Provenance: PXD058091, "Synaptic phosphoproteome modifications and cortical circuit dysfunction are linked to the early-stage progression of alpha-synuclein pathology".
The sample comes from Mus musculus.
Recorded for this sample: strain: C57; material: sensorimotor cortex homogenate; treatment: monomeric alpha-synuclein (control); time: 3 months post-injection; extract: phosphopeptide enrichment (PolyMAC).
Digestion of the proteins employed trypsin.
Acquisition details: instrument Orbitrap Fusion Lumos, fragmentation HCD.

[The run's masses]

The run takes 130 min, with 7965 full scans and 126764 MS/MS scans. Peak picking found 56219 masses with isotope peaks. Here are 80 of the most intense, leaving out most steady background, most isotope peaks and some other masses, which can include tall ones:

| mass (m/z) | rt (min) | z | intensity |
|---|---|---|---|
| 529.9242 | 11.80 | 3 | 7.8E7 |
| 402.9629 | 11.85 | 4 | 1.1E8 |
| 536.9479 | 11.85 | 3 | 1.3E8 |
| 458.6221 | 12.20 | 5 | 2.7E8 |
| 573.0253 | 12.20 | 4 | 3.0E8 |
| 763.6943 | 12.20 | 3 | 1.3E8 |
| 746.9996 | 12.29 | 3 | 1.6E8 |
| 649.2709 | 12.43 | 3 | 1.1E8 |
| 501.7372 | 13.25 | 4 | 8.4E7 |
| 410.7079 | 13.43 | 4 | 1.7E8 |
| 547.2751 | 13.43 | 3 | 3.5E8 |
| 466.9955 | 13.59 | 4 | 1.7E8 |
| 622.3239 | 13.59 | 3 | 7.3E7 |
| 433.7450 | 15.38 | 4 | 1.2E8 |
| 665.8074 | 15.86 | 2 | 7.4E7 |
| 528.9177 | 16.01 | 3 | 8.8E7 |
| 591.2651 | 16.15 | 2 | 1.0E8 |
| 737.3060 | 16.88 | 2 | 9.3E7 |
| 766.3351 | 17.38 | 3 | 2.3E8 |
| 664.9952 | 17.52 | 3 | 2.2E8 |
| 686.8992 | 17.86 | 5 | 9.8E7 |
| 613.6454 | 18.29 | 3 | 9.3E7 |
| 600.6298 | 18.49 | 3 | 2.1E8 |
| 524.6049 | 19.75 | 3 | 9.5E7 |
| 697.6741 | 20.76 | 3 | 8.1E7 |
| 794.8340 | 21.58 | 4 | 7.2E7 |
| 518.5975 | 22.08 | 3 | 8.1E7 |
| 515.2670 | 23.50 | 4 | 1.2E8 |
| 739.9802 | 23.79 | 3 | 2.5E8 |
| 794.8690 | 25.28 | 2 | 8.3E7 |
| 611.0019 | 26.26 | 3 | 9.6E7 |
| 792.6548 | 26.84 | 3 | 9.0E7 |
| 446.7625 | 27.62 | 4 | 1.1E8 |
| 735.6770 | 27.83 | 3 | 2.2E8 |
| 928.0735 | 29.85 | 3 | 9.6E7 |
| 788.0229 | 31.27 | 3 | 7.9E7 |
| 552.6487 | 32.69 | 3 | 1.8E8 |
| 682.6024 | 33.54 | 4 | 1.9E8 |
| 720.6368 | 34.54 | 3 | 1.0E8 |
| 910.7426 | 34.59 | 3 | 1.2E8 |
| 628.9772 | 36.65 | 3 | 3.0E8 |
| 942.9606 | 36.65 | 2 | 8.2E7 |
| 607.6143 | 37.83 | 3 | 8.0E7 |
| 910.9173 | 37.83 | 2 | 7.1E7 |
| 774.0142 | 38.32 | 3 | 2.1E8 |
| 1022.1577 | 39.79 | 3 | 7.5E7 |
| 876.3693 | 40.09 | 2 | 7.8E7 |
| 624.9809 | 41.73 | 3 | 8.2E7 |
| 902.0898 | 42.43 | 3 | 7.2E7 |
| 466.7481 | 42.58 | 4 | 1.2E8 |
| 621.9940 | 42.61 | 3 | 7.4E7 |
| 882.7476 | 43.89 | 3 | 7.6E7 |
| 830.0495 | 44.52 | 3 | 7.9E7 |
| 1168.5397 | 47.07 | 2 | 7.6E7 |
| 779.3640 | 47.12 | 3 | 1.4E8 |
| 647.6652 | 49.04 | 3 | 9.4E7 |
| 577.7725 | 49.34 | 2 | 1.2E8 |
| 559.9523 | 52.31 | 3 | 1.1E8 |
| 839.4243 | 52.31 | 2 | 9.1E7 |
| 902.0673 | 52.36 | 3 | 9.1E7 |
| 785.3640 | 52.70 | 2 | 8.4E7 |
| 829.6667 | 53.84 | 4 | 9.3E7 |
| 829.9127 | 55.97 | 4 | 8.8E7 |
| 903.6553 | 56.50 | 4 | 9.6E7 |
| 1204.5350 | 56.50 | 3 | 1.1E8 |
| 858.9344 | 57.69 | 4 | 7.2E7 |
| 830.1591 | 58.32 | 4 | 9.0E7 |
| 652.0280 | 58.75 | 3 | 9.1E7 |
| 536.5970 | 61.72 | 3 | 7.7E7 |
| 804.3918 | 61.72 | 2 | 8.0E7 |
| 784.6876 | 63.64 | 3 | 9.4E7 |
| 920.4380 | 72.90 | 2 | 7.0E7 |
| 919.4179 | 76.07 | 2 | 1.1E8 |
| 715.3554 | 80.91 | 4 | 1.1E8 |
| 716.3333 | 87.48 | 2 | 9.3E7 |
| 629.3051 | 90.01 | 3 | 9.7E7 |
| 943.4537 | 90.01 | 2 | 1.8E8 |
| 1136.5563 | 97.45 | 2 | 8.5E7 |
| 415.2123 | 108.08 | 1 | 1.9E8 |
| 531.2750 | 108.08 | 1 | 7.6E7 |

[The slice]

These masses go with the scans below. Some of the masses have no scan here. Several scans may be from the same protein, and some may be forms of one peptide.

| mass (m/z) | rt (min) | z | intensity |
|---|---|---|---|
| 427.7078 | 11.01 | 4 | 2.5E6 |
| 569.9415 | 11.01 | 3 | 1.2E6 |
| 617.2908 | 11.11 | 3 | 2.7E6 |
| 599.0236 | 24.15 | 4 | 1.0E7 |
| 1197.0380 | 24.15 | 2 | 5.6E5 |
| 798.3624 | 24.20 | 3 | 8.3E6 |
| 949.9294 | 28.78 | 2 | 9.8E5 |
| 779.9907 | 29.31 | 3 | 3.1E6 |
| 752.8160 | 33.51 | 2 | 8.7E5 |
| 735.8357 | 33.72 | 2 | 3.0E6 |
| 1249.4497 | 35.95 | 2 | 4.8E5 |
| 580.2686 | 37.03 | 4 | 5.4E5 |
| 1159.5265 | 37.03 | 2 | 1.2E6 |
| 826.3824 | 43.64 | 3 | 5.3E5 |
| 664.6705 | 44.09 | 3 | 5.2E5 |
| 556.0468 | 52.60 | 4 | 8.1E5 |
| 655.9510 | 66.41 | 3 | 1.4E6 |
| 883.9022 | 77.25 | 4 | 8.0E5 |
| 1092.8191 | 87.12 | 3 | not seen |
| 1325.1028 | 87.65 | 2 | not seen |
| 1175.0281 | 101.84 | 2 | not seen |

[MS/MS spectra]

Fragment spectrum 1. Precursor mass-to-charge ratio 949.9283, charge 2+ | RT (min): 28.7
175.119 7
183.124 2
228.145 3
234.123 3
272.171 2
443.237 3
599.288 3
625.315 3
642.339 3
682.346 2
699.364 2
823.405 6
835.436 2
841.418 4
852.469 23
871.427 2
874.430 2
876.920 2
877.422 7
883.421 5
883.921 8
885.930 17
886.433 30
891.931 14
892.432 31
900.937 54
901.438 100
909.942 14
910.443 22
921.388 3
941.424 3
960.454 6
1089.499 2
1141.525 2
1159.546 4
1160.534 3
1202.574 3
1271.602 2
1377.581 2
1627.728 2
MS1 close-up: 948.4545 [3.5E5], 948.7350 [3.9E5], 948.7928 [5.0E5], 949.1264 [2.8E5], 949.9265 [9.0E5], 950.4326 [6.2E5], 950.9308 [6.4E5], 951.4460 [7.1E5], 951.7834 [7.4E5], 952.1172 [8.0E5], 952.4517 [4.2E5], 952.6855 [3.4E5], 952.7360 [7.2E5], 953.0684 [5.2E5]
Labelled peaks: precursor-H3PO4^2+i 901.438; precursor-H3PO4^2 900.937; y1 175.119; y9 960.454; b12-H3PO4 1159.546; b8-H3PO4 841.418; b6-H3PO4 599.288; y5 642.339; y5-NH3 625.315; y11 1202.574; b8-H2O 921.388; b4 443.237; b2 228.145; y6 699.364; y12-H3PO4 1271.602; y10 1089.499
Best candidate: RASQSS[Phospho]LESSSGPPC[Carbamidomethyl]IR
Reliability: 0.70
Alternative assignments: RASQS[Phospho]SLESSSGPPC[Carbamidomethyl]IR [0.30]
The peaks do not settle the modification site.
Protein: Regulating synaptic membrane exocytosis protein 1 (Rims1, Q99NE5)

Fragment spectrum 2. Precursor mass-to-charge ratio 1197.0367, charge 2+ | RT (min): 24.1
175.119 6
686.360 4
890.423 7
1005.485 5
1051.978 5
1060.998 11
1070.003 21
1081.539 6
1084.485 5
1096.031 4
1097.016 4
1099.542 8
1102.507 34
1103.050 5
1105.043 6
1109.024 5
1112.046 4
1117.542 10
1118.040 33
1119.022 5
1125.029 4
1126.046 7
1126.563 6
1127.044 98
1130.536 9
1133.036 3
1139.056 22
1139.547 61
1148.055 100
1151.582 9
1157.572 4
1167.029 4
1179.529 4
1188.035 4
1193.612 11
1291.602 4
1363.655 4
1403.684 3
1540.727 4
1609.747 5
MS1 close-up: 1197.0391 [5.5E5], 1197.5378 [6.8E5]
Labelled peaks: precursor-H3PO4^2 1148.055; b10 1102.507; b19-H3PO4^2 1060.998; y10-H3PO4 1193.612; b8 890.423; y1 175.119; b15-H3PO4 1609.747; b10-H2O 1084.485; y18-H2O^2 1109.024; y10 1291.602; y5 686.360; precursor-H2O^2 1188.035; b14 1540.727; b13 1403.684
Best candidate: SASTNC[Carbamidomethyl]LRPDTSLHS[Phospho]PERER
Reliability: 0.90
Protein: Regulating synaptic membrane exocytosis protein 1 (Rims1, Q99NE5)

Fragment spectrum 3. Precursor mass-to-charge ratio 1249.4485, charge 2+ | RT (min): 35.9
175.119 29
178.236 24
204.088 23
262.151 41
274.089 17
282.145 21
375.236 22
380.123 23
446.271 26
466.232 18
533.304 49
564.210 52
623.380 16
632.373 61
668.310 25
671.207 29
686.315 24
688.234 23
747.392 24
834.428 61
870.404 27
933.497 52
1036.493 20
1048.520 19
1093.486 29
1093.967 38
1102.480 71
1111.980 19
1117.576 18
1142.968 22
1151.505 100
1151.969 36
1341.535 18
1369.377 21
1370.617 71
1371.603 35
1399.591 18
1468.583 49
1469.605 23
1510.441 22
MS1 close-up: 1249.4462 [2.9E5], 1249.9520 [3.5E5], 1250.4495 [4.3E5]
Labelled peaks: y6 632.373; y8 834.428; y9 933.497; y5 533.304; y2 262.151; y1 175.119; y4 446.271; y7 747.392; b7-H2O 688.234; y3 375.236; y10 1048.520; y13-H3PO4 1399.591
Best candidate: SC[Carbamidomethyl]DNASAKS[Phospho]S[Phospho]DS[Phospho]DVSDVSAISR
Reliability: 0.30
Alternative assignments: S[Phospho]C[Carbamidomethyl]DNASAKSS[Phospho]DS[Phospho]DVSDVSAISR [0.25]; S[Phospho]C[Carbamidomethyl]DNASAKS[Phospho]SDS[Phospho]DVSDVSAISR [0.15]; SC[Carbamidomethyl]DNAS[Phospho]AKSS[Phospho]DS[Phospho]DVSDVSAISR [0.10]
The peaks do not settle the modification site.
Protein: Regulating synaptic membrane exocytosis protein 1 (Rims1, Q99NE5), if the peptide is right

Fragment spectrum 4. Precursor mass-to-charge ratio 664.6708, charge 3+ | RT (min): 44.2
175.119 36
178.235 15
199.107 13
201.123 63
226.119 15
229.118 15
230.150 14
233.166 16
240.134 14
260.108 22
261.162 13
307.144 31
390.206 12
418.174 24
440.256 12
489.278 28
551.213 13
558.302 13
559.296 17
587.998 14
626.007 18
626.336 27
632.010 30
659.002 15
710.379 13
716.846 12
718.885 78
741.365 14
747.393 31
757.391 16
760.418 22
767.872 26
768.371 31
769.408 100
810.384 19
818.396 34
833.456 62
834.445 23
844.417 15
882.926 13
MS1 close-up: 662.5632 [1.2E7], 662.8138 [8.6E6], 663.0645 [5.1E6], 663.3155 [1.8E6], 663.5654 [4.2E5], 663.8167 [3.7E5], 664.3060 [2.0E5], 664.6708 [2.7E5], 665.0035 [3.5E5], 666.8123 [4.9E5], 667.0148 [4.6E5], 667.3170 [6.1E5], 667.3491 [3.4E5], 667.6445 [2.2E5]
Labelled peaks: y15-H3PO4^2 769.408; y14-H3PO4^2 718.885; a2 201.123; y16-H3PO4^2 833.456; y1 175.119; y15^2 818.396; y14^2+i 768.371; precursor-H3PO4^3 632.010; y4 489.278; y14^2 767.872; b2 229.118; int KT 230.150; int TP 199.107
Best candidate: DLKTPRPGS[Phospho]AESALSVQR
Reliability: 0.70
Alternative assignments: DLKTPRPGSAES[Phospho]ALSVQR [0.20]
The peaks do not settle the modification site.
Protein: Palmitoyltransferase ZDHHC8 (Zdhhc8, Q5Y5T5)

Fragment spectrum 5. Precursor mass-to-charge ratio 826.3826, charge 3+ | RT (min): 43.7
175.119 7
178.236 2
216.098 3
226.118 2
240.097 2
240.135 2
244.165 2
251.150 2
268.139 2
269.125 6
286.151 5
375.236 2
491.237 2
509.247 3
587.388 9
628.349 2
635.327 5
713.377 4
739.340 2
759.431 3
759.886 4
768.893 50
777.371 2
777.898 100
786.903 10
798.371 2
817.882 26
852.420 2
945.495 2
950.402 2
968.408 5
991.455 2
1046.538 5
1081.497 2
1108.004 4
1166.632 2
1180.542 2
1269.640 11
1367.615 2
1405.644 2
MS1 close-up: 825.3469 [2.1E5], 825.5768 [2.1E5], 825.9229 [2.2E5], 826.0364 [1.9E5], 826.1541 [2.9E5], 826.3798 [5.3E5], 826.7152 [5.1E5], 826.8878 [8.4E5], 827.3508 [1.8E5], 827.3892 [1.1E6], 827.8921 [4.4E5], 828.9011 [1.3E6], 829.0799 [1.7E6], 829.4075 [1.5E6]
Labelled peaks: y1 175.119; b2 216.098; y8 852.420; y6 628.349
Best candidate: SQT[Phospho]PLSTAAVSSQDTASHGAPLDR
Reliability: 0.30
Alternative assignments: SQTPLSTAAVSS[Phospho]QDTASHGAPLDR [0.05]; SQTPLSTAAVS[Phospho]SQDTASHGAPLDR [0.05]; SQTPLSTAAVSSQDT[Phospho]ASHGAPLDR [0.05]
The peaks do not settle the modification site.
Protein: Regulating synaptic membrane exocytosis protein 1 (Rims1, Q99NE5), if the peptide is right

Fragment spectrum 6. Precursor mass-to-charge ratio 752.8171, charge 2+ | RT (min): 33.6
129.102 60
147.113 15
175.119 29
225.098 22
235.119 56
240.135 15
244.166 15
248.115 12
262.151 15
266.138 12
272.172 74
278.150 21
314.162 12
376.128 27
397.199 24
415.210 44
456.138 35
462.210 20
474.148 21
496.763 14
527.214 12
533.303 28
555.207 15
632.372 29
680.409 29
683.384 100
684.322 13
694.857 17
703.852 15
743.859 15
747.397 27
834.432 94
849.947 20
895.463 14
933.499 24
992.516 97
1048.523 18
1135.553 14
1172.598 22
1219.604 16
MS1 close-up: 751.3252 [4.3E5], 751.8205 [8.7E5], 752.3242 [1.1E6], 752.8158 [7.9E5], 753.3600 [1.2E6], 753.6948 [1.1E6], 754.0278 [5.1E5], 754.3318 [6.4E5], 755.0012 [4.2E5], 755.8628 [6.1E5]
Labelled peaks: y8 834.432; y1 175.119; y6 632.372; y5 533.303; y7 747.397; y9 933.499; b5-H3PO4 474.148; y10 1048.523; y2 262.151; y11 1135.553
Best candidate: S[Phospho]SDSDVSDVSAISR
Reliability: 0.60
Alternative assignments: SS[Phospho]DSDVSDVSAISR [0.35]
The peaks do not settle the modification site.
Protein: Regulating synaptic membrane exocytosis protein 1 (Rims1, Q99NE5)

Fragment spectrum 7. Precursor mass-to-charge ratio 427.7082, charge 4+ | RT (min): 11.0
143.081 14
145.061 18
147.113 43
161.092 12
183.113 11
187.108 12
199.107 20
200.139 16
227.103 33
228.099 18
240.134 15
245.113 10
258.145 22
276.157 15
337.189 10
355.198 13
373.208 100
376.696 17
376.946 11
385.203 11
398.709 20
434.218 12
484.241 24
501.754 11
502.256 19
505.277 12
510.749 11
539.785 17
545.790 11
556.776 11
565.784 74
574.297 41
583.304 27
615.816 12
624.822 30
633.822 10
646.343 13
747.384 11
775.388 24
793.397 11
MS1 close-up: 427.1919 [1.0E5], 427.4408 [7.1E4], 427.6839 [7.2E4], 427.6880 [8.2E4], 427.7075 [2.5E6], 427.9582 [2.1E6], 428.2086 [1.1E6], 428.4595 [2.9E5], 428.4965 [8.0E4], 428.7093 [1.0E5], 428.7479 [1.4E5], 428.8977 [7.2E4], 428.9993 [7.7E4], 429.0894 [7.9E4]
Labelled peaks: y3 373.208; y1 147.113; int EP 227.103; y10-H3PO4^2 583.304; y4-H2O 484.241; y2-H2O 258.145; int EP-CO 199.107; y4 502.256; int GS 145.061; y9-H3PO4^2 539.785; y6^2 376.696; b2 200.139; y2 276.157; b3-NH3 240.134; y3-H2O 355.198; y3^2 187.108; y8^2 505.277; b2-NH3 183.113; y11-H3PO4^2 633.822; y8^3 337.189
Best candidate: AKGSTSS[Phospho]TRLHEPEK
Reliability: 0.85
Alternative assignments: AKGSTSST[Phospho]RLHEPEK [0.05]; AKGSTS[Phospho]STRLHEPEK [0.05]
The peaks do not settle the modification site.
Protein: Tyrosine-protein phosphatase non-receptor type substrate 1 (Sirpa, P97797)

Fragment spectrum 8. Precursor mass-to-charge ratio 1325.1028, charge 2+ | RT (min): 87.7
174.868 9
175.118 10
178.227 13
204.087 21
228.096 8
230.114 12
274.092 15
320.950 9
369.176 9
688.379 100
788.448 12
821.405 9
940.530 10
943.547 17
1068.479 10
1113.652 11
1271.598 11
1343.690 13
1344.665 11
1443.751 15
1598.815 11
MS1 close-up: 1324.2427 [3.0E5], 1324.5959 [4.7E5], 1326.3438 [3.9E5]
Labelled peaks: y6 688.379; y9 943.547; y13 1343.690; y11 1113.652; y1 175.118
Best candidate: ISDSDIS[Phospho]DYEVDDGIGVVPPVGYR selected as M+2
Reliability: 0.15
Alternative assignments: ISDS[Phospho]DISDYEVDDGIGVVPPVGYR selected as M+2 [0.15]; IS[Phospho]DSDISDYEVDDGIGVVPPVGYR selected as M+2 [0.15]; ISDSDISDY[Phospho]EVDDGIGVVPPVGYR selected as M+2 [0.15]
The peaks do not settle the modification site.
Protein: Regulating synaptic membrane exocytosis protein 1 (Rims1, Q99NE5), if the peptide is right

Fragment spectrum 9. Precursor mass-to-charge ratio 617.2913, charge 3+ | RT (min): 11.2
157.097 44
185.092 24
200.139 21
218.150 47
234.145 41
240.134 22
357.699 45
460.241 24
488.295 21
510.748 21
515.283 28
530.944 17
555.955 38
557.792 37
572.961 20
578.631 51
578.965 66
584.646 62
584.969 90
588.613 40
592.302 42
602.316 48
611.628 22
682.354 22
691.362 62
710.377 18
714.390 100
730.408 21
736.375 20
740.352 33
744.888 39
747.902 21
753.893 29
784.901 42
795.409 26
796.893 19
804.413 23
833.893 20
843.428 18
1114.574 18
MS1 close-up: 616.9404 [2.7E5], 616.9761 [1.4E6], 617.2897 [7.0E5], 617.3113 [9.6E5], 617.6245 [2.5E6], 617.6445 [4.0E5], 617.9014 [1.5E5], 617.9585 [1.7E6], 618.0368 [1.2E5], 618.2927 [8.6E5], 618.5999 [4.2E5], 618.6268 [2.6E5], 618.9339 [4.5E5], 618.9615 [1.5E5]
Labelled peaks: y6 714.390; y6^2 357.699; y13-H3PO4^2 753.893; y14-H3PO4^2 804.413; y4 488.295; y7 843.428; y12-H3PO4^2 710.377
Best candidate: GSTSS[Phospho]TRLHEPEKNAR
Reliability: 0.60
Alternative assignments: GSTSST[Phospho]RLHEPEKNAR [0.20]; GSTS[Phospho]STRLHEPEKNAR [0.10]
The peaks do not settle the modification site.
Protein: Tyrosine-protein phosphatase non-receptor type substrate 1 (Sirpa, P97797)

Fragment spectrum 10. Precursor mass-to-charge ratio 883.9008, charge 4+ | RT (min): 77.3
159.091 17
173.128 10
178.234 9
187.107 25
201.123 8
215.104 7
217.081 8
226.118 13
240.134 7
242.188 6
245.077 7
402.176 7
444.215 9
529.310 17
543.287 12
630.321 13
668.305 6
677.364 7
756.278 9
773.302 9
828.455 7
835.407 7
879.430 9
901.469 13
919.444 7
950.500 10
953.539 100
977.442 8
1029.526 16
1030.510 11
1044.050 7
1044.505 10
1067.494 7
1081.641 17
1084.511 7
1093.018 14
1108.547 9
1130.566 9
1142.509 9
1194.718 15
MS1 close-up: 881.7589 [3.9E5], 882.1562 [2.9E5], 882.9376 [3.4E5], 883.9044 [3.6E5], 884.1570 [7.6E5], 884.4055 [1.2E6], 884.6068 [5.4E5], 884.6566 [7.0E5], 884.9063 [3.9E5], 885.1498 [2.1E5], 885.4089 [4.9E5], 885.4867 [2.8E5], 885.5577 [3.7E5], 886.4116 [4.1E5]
Labelled peaks: imm. W 159.091; y4 529.310; y10 1029.526; y22-H3PO4^2 1093.018; y8 901.469; y21-H3PO4^2 1044.505; y11 1130.566; y18-H3PO4^2 879.430; b4 402.176
Best candidate: SGAWFFGSGPQQPSQDGTLS[Phospho]DTATGAGSEVPREK
Reliability: 0.25
Alternative assignments: SGAWFFGSGPQQPSQDGT[Phospho]LSDTATGAGSEVPREK [0.15]; SGAWFFGSGPQQPSQDGTLSDT[Phospho]ATGAGSEVPREK [0.10]
The peaks do not settle the modification site.
Protein: Regulating synaptic membrane exocytosis protein 1 (Rims1, Q99NE5), if the peptide is right

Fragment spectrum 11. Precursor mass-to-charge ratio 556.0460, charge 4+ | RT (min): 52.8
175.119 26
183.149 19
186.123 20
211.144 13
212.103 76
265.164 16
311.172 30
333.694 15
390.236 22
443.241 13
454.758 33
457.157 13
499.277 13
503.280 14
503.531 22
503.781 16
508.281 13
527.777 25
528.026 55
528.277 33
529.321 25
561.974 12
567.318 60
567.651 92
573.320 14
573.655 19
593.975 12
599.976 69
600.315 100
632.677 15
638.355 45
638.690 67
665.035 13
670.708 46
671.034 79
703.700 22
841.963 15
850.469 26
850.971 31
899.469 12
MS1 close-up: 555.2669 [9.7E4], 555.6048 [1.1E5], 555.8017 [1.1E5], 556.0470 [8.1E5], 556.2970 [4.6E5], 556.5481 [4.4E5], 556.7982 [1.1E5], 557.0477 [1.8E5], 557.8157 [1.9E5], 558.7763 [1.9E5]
Labelled peaks: y14^3+i 600.315; y14^3 599.976; y17^4+i 528.026; y7^2 454.758; y17^4+2i 528.277; y14-H3PO4^2+i 850.971; int PNV 311.172; y14-H3PO4^2 850.469; y1 175.119; y4 529.321; y17^4 527.777; y6^2 390.236; a2 183.149; y4^2 265.164; y5^2 333.694; b2 211.144; y14^2 899.469
Best candidate: LPNVPLQRS[Phospho]LDEIHPTRR
Reliability: 0.90
Protein: Regulating synaptic membrane exocytosis protein 1 (Rims1, Q99NE5)

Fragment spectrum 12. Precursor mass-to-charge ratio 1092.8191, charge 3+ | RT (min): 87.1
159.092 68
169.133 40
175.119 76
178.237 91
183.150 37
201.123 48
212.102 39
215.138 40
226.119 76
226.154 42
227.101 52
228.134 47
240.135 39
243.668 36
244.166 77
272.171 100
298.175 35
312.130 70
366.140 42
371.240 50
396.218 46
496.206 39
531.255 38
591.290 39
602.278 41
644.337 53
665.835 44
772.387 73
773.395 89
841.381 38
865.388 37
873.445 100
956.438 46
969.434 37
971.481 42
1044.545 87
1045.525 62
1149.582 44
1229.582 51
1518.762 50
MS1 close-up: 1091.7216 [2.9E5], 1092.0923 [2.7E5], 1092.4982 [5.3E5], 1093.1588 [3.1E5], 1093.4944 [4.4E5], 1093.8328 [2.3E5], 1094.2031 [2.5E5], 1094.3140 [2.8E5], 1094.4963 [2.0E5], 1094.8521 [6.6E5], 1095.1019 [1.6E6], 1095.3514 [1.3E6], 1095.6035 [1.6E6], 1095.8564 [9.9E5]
Labelled peaks: y2 272.171; y9 873.445; y8+i 773.395; y1 175.119; y8 772.387; imm. W 159.092; y11 1045.525; y6 644.337; y13-H3PO4 1229.582; y3 371.240
Best candidate: SGAWFFGSGPQQPSQDGTLS[Phospho]DTATGAGSEVPR selected as M+1
Reliability: 0.70
Alternative assignments: S[Phospho]GAWFFGSGPQQPSQDGTLSDTATGAGSEVPR selected as M+1 [0.05]
The peaks do not settle the modification site.
Protein: Regulating synaptic membrane exocytosis protein 1 (Rims1, Q99NE5), if the peptide is right

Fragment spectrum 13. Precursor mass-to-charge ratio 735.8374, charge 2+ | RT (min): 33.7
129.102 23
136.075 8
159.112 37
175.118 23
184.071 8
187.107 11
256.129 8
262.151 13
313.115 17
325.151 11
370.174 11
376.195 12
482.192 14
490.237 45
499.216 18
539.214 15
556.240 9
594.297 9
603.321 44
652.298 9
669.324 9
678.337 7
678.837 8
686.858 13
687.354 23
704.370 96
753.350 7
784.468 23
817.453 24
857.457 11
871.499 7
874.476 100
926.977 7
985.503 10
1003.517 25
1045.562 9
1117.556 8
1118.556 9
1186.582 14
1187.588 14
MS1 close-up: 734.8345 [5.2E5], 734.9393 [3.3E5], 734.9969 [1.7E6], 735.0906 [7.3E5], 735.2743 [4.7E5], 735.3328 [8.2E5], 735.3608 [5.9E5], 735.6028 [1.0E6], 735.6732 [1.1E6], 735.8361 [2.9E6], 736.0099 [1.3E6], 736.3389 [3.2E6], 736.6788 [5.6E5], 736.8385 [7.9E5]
Labelled peaks: y8 874.476; y6 704.370; y4 490.237; y5 603.321; a2 159.112; y9 1003.517; y7 817.453; y1 175.118; b5-H3PO4 499.216; y11-H3PO4+i 1187.588; y11-H3PO4 1186.582; y2 262.151; y3 376.195; b2 187.107; b4-H3PO4 370.174; y9-H2O 985.503; b6-H3PO4 556.240; y10+i 1118.556; b7-H3PO4 669.324; y10 1117.556; b3-H3PO4 256.129
Best candidate: SVS[Phospho]NEGLTLNNSR
Reliability: 0.98
Protein: Calmodulin-regulated spectrin-associated protein 2 (Camsap2, Q8C1B1)

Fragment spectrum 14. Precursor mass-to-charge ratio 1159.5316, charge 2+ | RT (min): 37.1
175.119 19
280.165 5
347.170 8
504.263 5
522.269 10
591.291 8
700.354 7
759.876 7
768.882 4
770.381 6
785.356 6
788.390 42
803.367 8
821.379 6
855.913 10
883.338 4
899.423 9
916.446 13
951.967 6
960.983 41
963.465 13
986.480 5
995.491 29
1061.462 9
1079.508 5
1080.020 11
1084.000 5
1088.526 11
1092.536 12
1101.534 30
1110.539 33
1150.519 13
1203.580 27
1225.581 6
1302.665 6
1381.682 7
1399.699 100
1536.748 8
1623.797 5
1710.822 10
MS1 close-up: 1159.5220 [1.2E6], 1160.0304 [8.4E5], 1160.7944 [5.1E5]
Labelled peaks: y12 1399.699; y7 788.390; y17^2 960.983; precursor-H3PO4^2 1110.539; y18-H3PO4^2 995.491; y10 1203.580; y1 175.119; precursor-H2O^2 1150.519; y8 916.446; int PISSH 522.269; y15^2 855.913; y15 1710.822; y8-NH3 899.423; y3 347.170; y13 1536.748; y12-H2O 1381.682; y13-H2O^2 759.876; y12^2 700.354; y17-H2O^2 951.967; y7-H2O 770.381; b8-H3PO4 821.379; y14 1623.797; y13^2 768.882
Best candidate: ETS[Phospho]PISSHPVTWQPSKEGDR
Reliability: 0.98
Protein: Regulating synaptic membrane exocytosis protein 1 (Rims1, Q99NE5)

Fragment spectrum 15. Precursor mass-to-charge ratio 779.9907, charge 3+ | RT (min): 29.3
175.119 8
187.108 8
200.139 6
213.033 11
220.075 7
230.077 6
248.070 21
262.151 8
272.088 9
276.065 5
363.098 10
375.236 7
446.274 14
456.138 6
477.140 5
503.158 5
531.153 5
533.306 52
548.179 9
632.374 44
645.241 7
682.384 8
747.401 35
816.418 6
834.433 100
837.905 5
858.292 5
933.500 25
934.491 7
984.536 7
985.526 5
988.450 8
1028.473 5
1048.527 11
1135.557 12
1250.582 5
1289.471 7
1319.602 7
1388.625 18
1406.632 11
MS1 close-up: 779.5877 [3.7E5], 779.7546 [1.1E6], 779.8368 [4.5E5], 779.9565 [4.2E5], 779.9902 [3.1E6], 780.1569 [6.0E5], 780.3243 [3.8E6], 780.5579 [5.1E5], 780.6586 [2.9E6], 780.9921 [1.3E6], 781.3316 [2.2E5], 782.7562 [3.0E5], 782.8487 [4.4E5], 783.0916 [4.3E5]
Labelled peaks: y8 834.433; y5 533.306; y6 632.374; y7 747.401; y9 933.500; b2 248.070; y4 446.274; y11 1135.557; y14-H3PO4 1406.632; y10 1048.527; b3 363.098; b5 548.179; y2 262.151; int VS 187.108; y1 175.119; y13-H3PO4 1319.602; y3 375.236; a2 220.075; y8-H2O 816.418; int DN 230.077; int AK 200.139; b5-NH3 531.153; y12 1250.582; int C[Carbamidomethyl]D 276.065; b4 477.140
Best candidate: SC[Carbamidomethyl]DNASAKSS[Phospho]DSDVSDVSAISR
Reliability: 0.60
Alternative assignments: SC[Carbamidomethyl]DNASAKS[Phospho]SDSDVSDVSAISR [0.25]; SC[Carbamidomethyl]DNAS[Phospho]AKSSDSDVSDVSAISR [0.10]
The peaks do not settle the modification site.
Protein: Regulating synaptic membrane exocytosis protein 1 (Rims1, Q99NE5)

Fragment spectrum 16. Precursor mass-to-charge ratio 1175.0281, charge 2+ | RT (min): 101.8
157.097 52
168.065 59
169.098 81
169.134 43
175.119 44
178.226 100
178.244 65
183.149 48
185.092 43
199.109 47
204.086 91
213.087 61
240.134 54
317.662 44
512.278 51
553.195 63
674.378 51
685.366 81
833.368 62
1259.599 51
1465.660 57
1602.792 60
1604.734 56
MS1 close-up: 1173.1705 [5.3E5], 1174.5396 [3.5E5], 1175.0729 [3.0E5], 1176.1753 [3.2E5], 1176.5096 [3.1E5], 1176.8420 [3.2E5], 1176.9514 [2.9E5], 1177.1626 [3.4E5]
Labelled peaks: no assignments
Best candidate: no peptide assigned

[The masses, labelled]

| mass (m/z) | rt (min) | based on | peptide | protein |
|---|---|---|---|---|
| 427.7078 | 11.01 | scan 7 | AKGSTSS[Phospho]TRLHEPEK (site uncertain) | Sirpa |
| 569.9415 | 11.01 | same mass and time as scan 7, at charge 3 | AKGSTSS[Phospho]TRLHEPEK (site uncertain) | Sirpa |
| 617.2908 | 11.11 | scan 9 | GSTSS[Phospho]TRLHEPEKNAR (site uncertain) | Sirpa |
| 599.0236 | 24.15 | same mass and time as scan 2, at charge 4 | SASTNC[Carbamidomethyl]LRPDTSLHS[Phospho]PERER | Rims1 |
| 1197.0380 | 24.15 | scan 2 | SASTNC[Carbamidomethyl]LRPDTSLHS[Phospho]PERER | Rims1 |
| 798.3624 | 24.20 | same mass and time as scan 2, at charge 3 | SASTNC[Carbamidomethyl]LRPDTSLHS[Phospho]PERER | Rims1 |
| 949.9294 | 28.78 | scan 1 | RASQSS[Phospho]LESSSGPPC[Carbamidomethyl]IR (site uncertain) | Rims1 |
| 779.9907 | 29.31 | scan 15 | SC[Carbamidomethyl]DNASAKSS[Phospho]DSDVSDVSAISR (site uncertain) | Rims1 |
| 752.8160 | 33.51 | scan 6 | S[Phospho]SDSDVSDVSAISR (site uncertain) | Rims1 |
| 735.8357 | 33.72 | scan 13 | SVS[Phospho]NEGLTLNNSR | Camsap2 |
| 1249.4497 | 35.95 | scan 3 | SC[Carbamidomethyl]DNASAKS[Phospho]S[Phospho]DS[Phospho]DVSDVSAISR (only a guess) | Rims1, if the peptide is right |
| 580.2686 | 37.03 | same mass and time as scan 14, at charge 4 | ETS[Phospho]PISSHPVTWQPSKEGDR | Rims1 |
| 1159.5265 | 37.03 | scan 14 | ETS[Phospho]PISSHPVTWQPSKEGDR | Rims1 |
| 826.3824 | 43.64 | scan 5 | SQT[Phospho]PLSTAAVSSQDTASHGAPLDR (only a guess) | Rims1, if the peptide is right |
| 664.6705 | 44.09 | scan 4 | DLKTPRPGS[Phospho]AESALSVQR (site uncertain) | Zdhhc8 |
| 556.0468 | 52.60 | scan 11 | LPNVPLQRS[Phospho]LDEIHPTRR | Rims1 |
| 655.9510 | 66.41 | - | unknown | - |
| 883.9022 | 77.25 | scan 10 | SGAWFFGSGPQQPSQDGTLS[Phospho]DTATGAGSEVPREK (only a guess) | Rims1, if the peptide is right |
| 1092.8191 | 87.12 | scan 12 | SGAWFFGSGPQQPSQDGTLS[Phospho]DTATGAGSEVPR selected as M+1 (uncertain) | Rims1, if the peptide is right |
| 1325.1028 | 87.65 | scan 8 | ISDSDIS[Phospho]DYEVDDGIGVVPPVGYR selected as M+2 (only a guess) | Rims1, if the peptide is right |
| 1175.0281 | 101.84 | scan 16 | unknown | - |

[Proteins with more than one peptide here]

- Scans 1, 2, 6, 11, 14 and 15: 6 peptides of Regulating synaptic membrane exocytosis protein 1 (Rims1, Q99NE5). These scans cover residues 411-430, 804-821, 885-904, 1102-1123 and 1446-1462 of its 1463 residues. Scans 3, 5, 8, 10 and 12 may belong here too.
- Scans 7 and 9: 2 peptides of Tyrosine-protein phosphatase non-receptor type substrate 1 (Sirpa, P97797). These scans cover residues 403-420 of its 513 residues.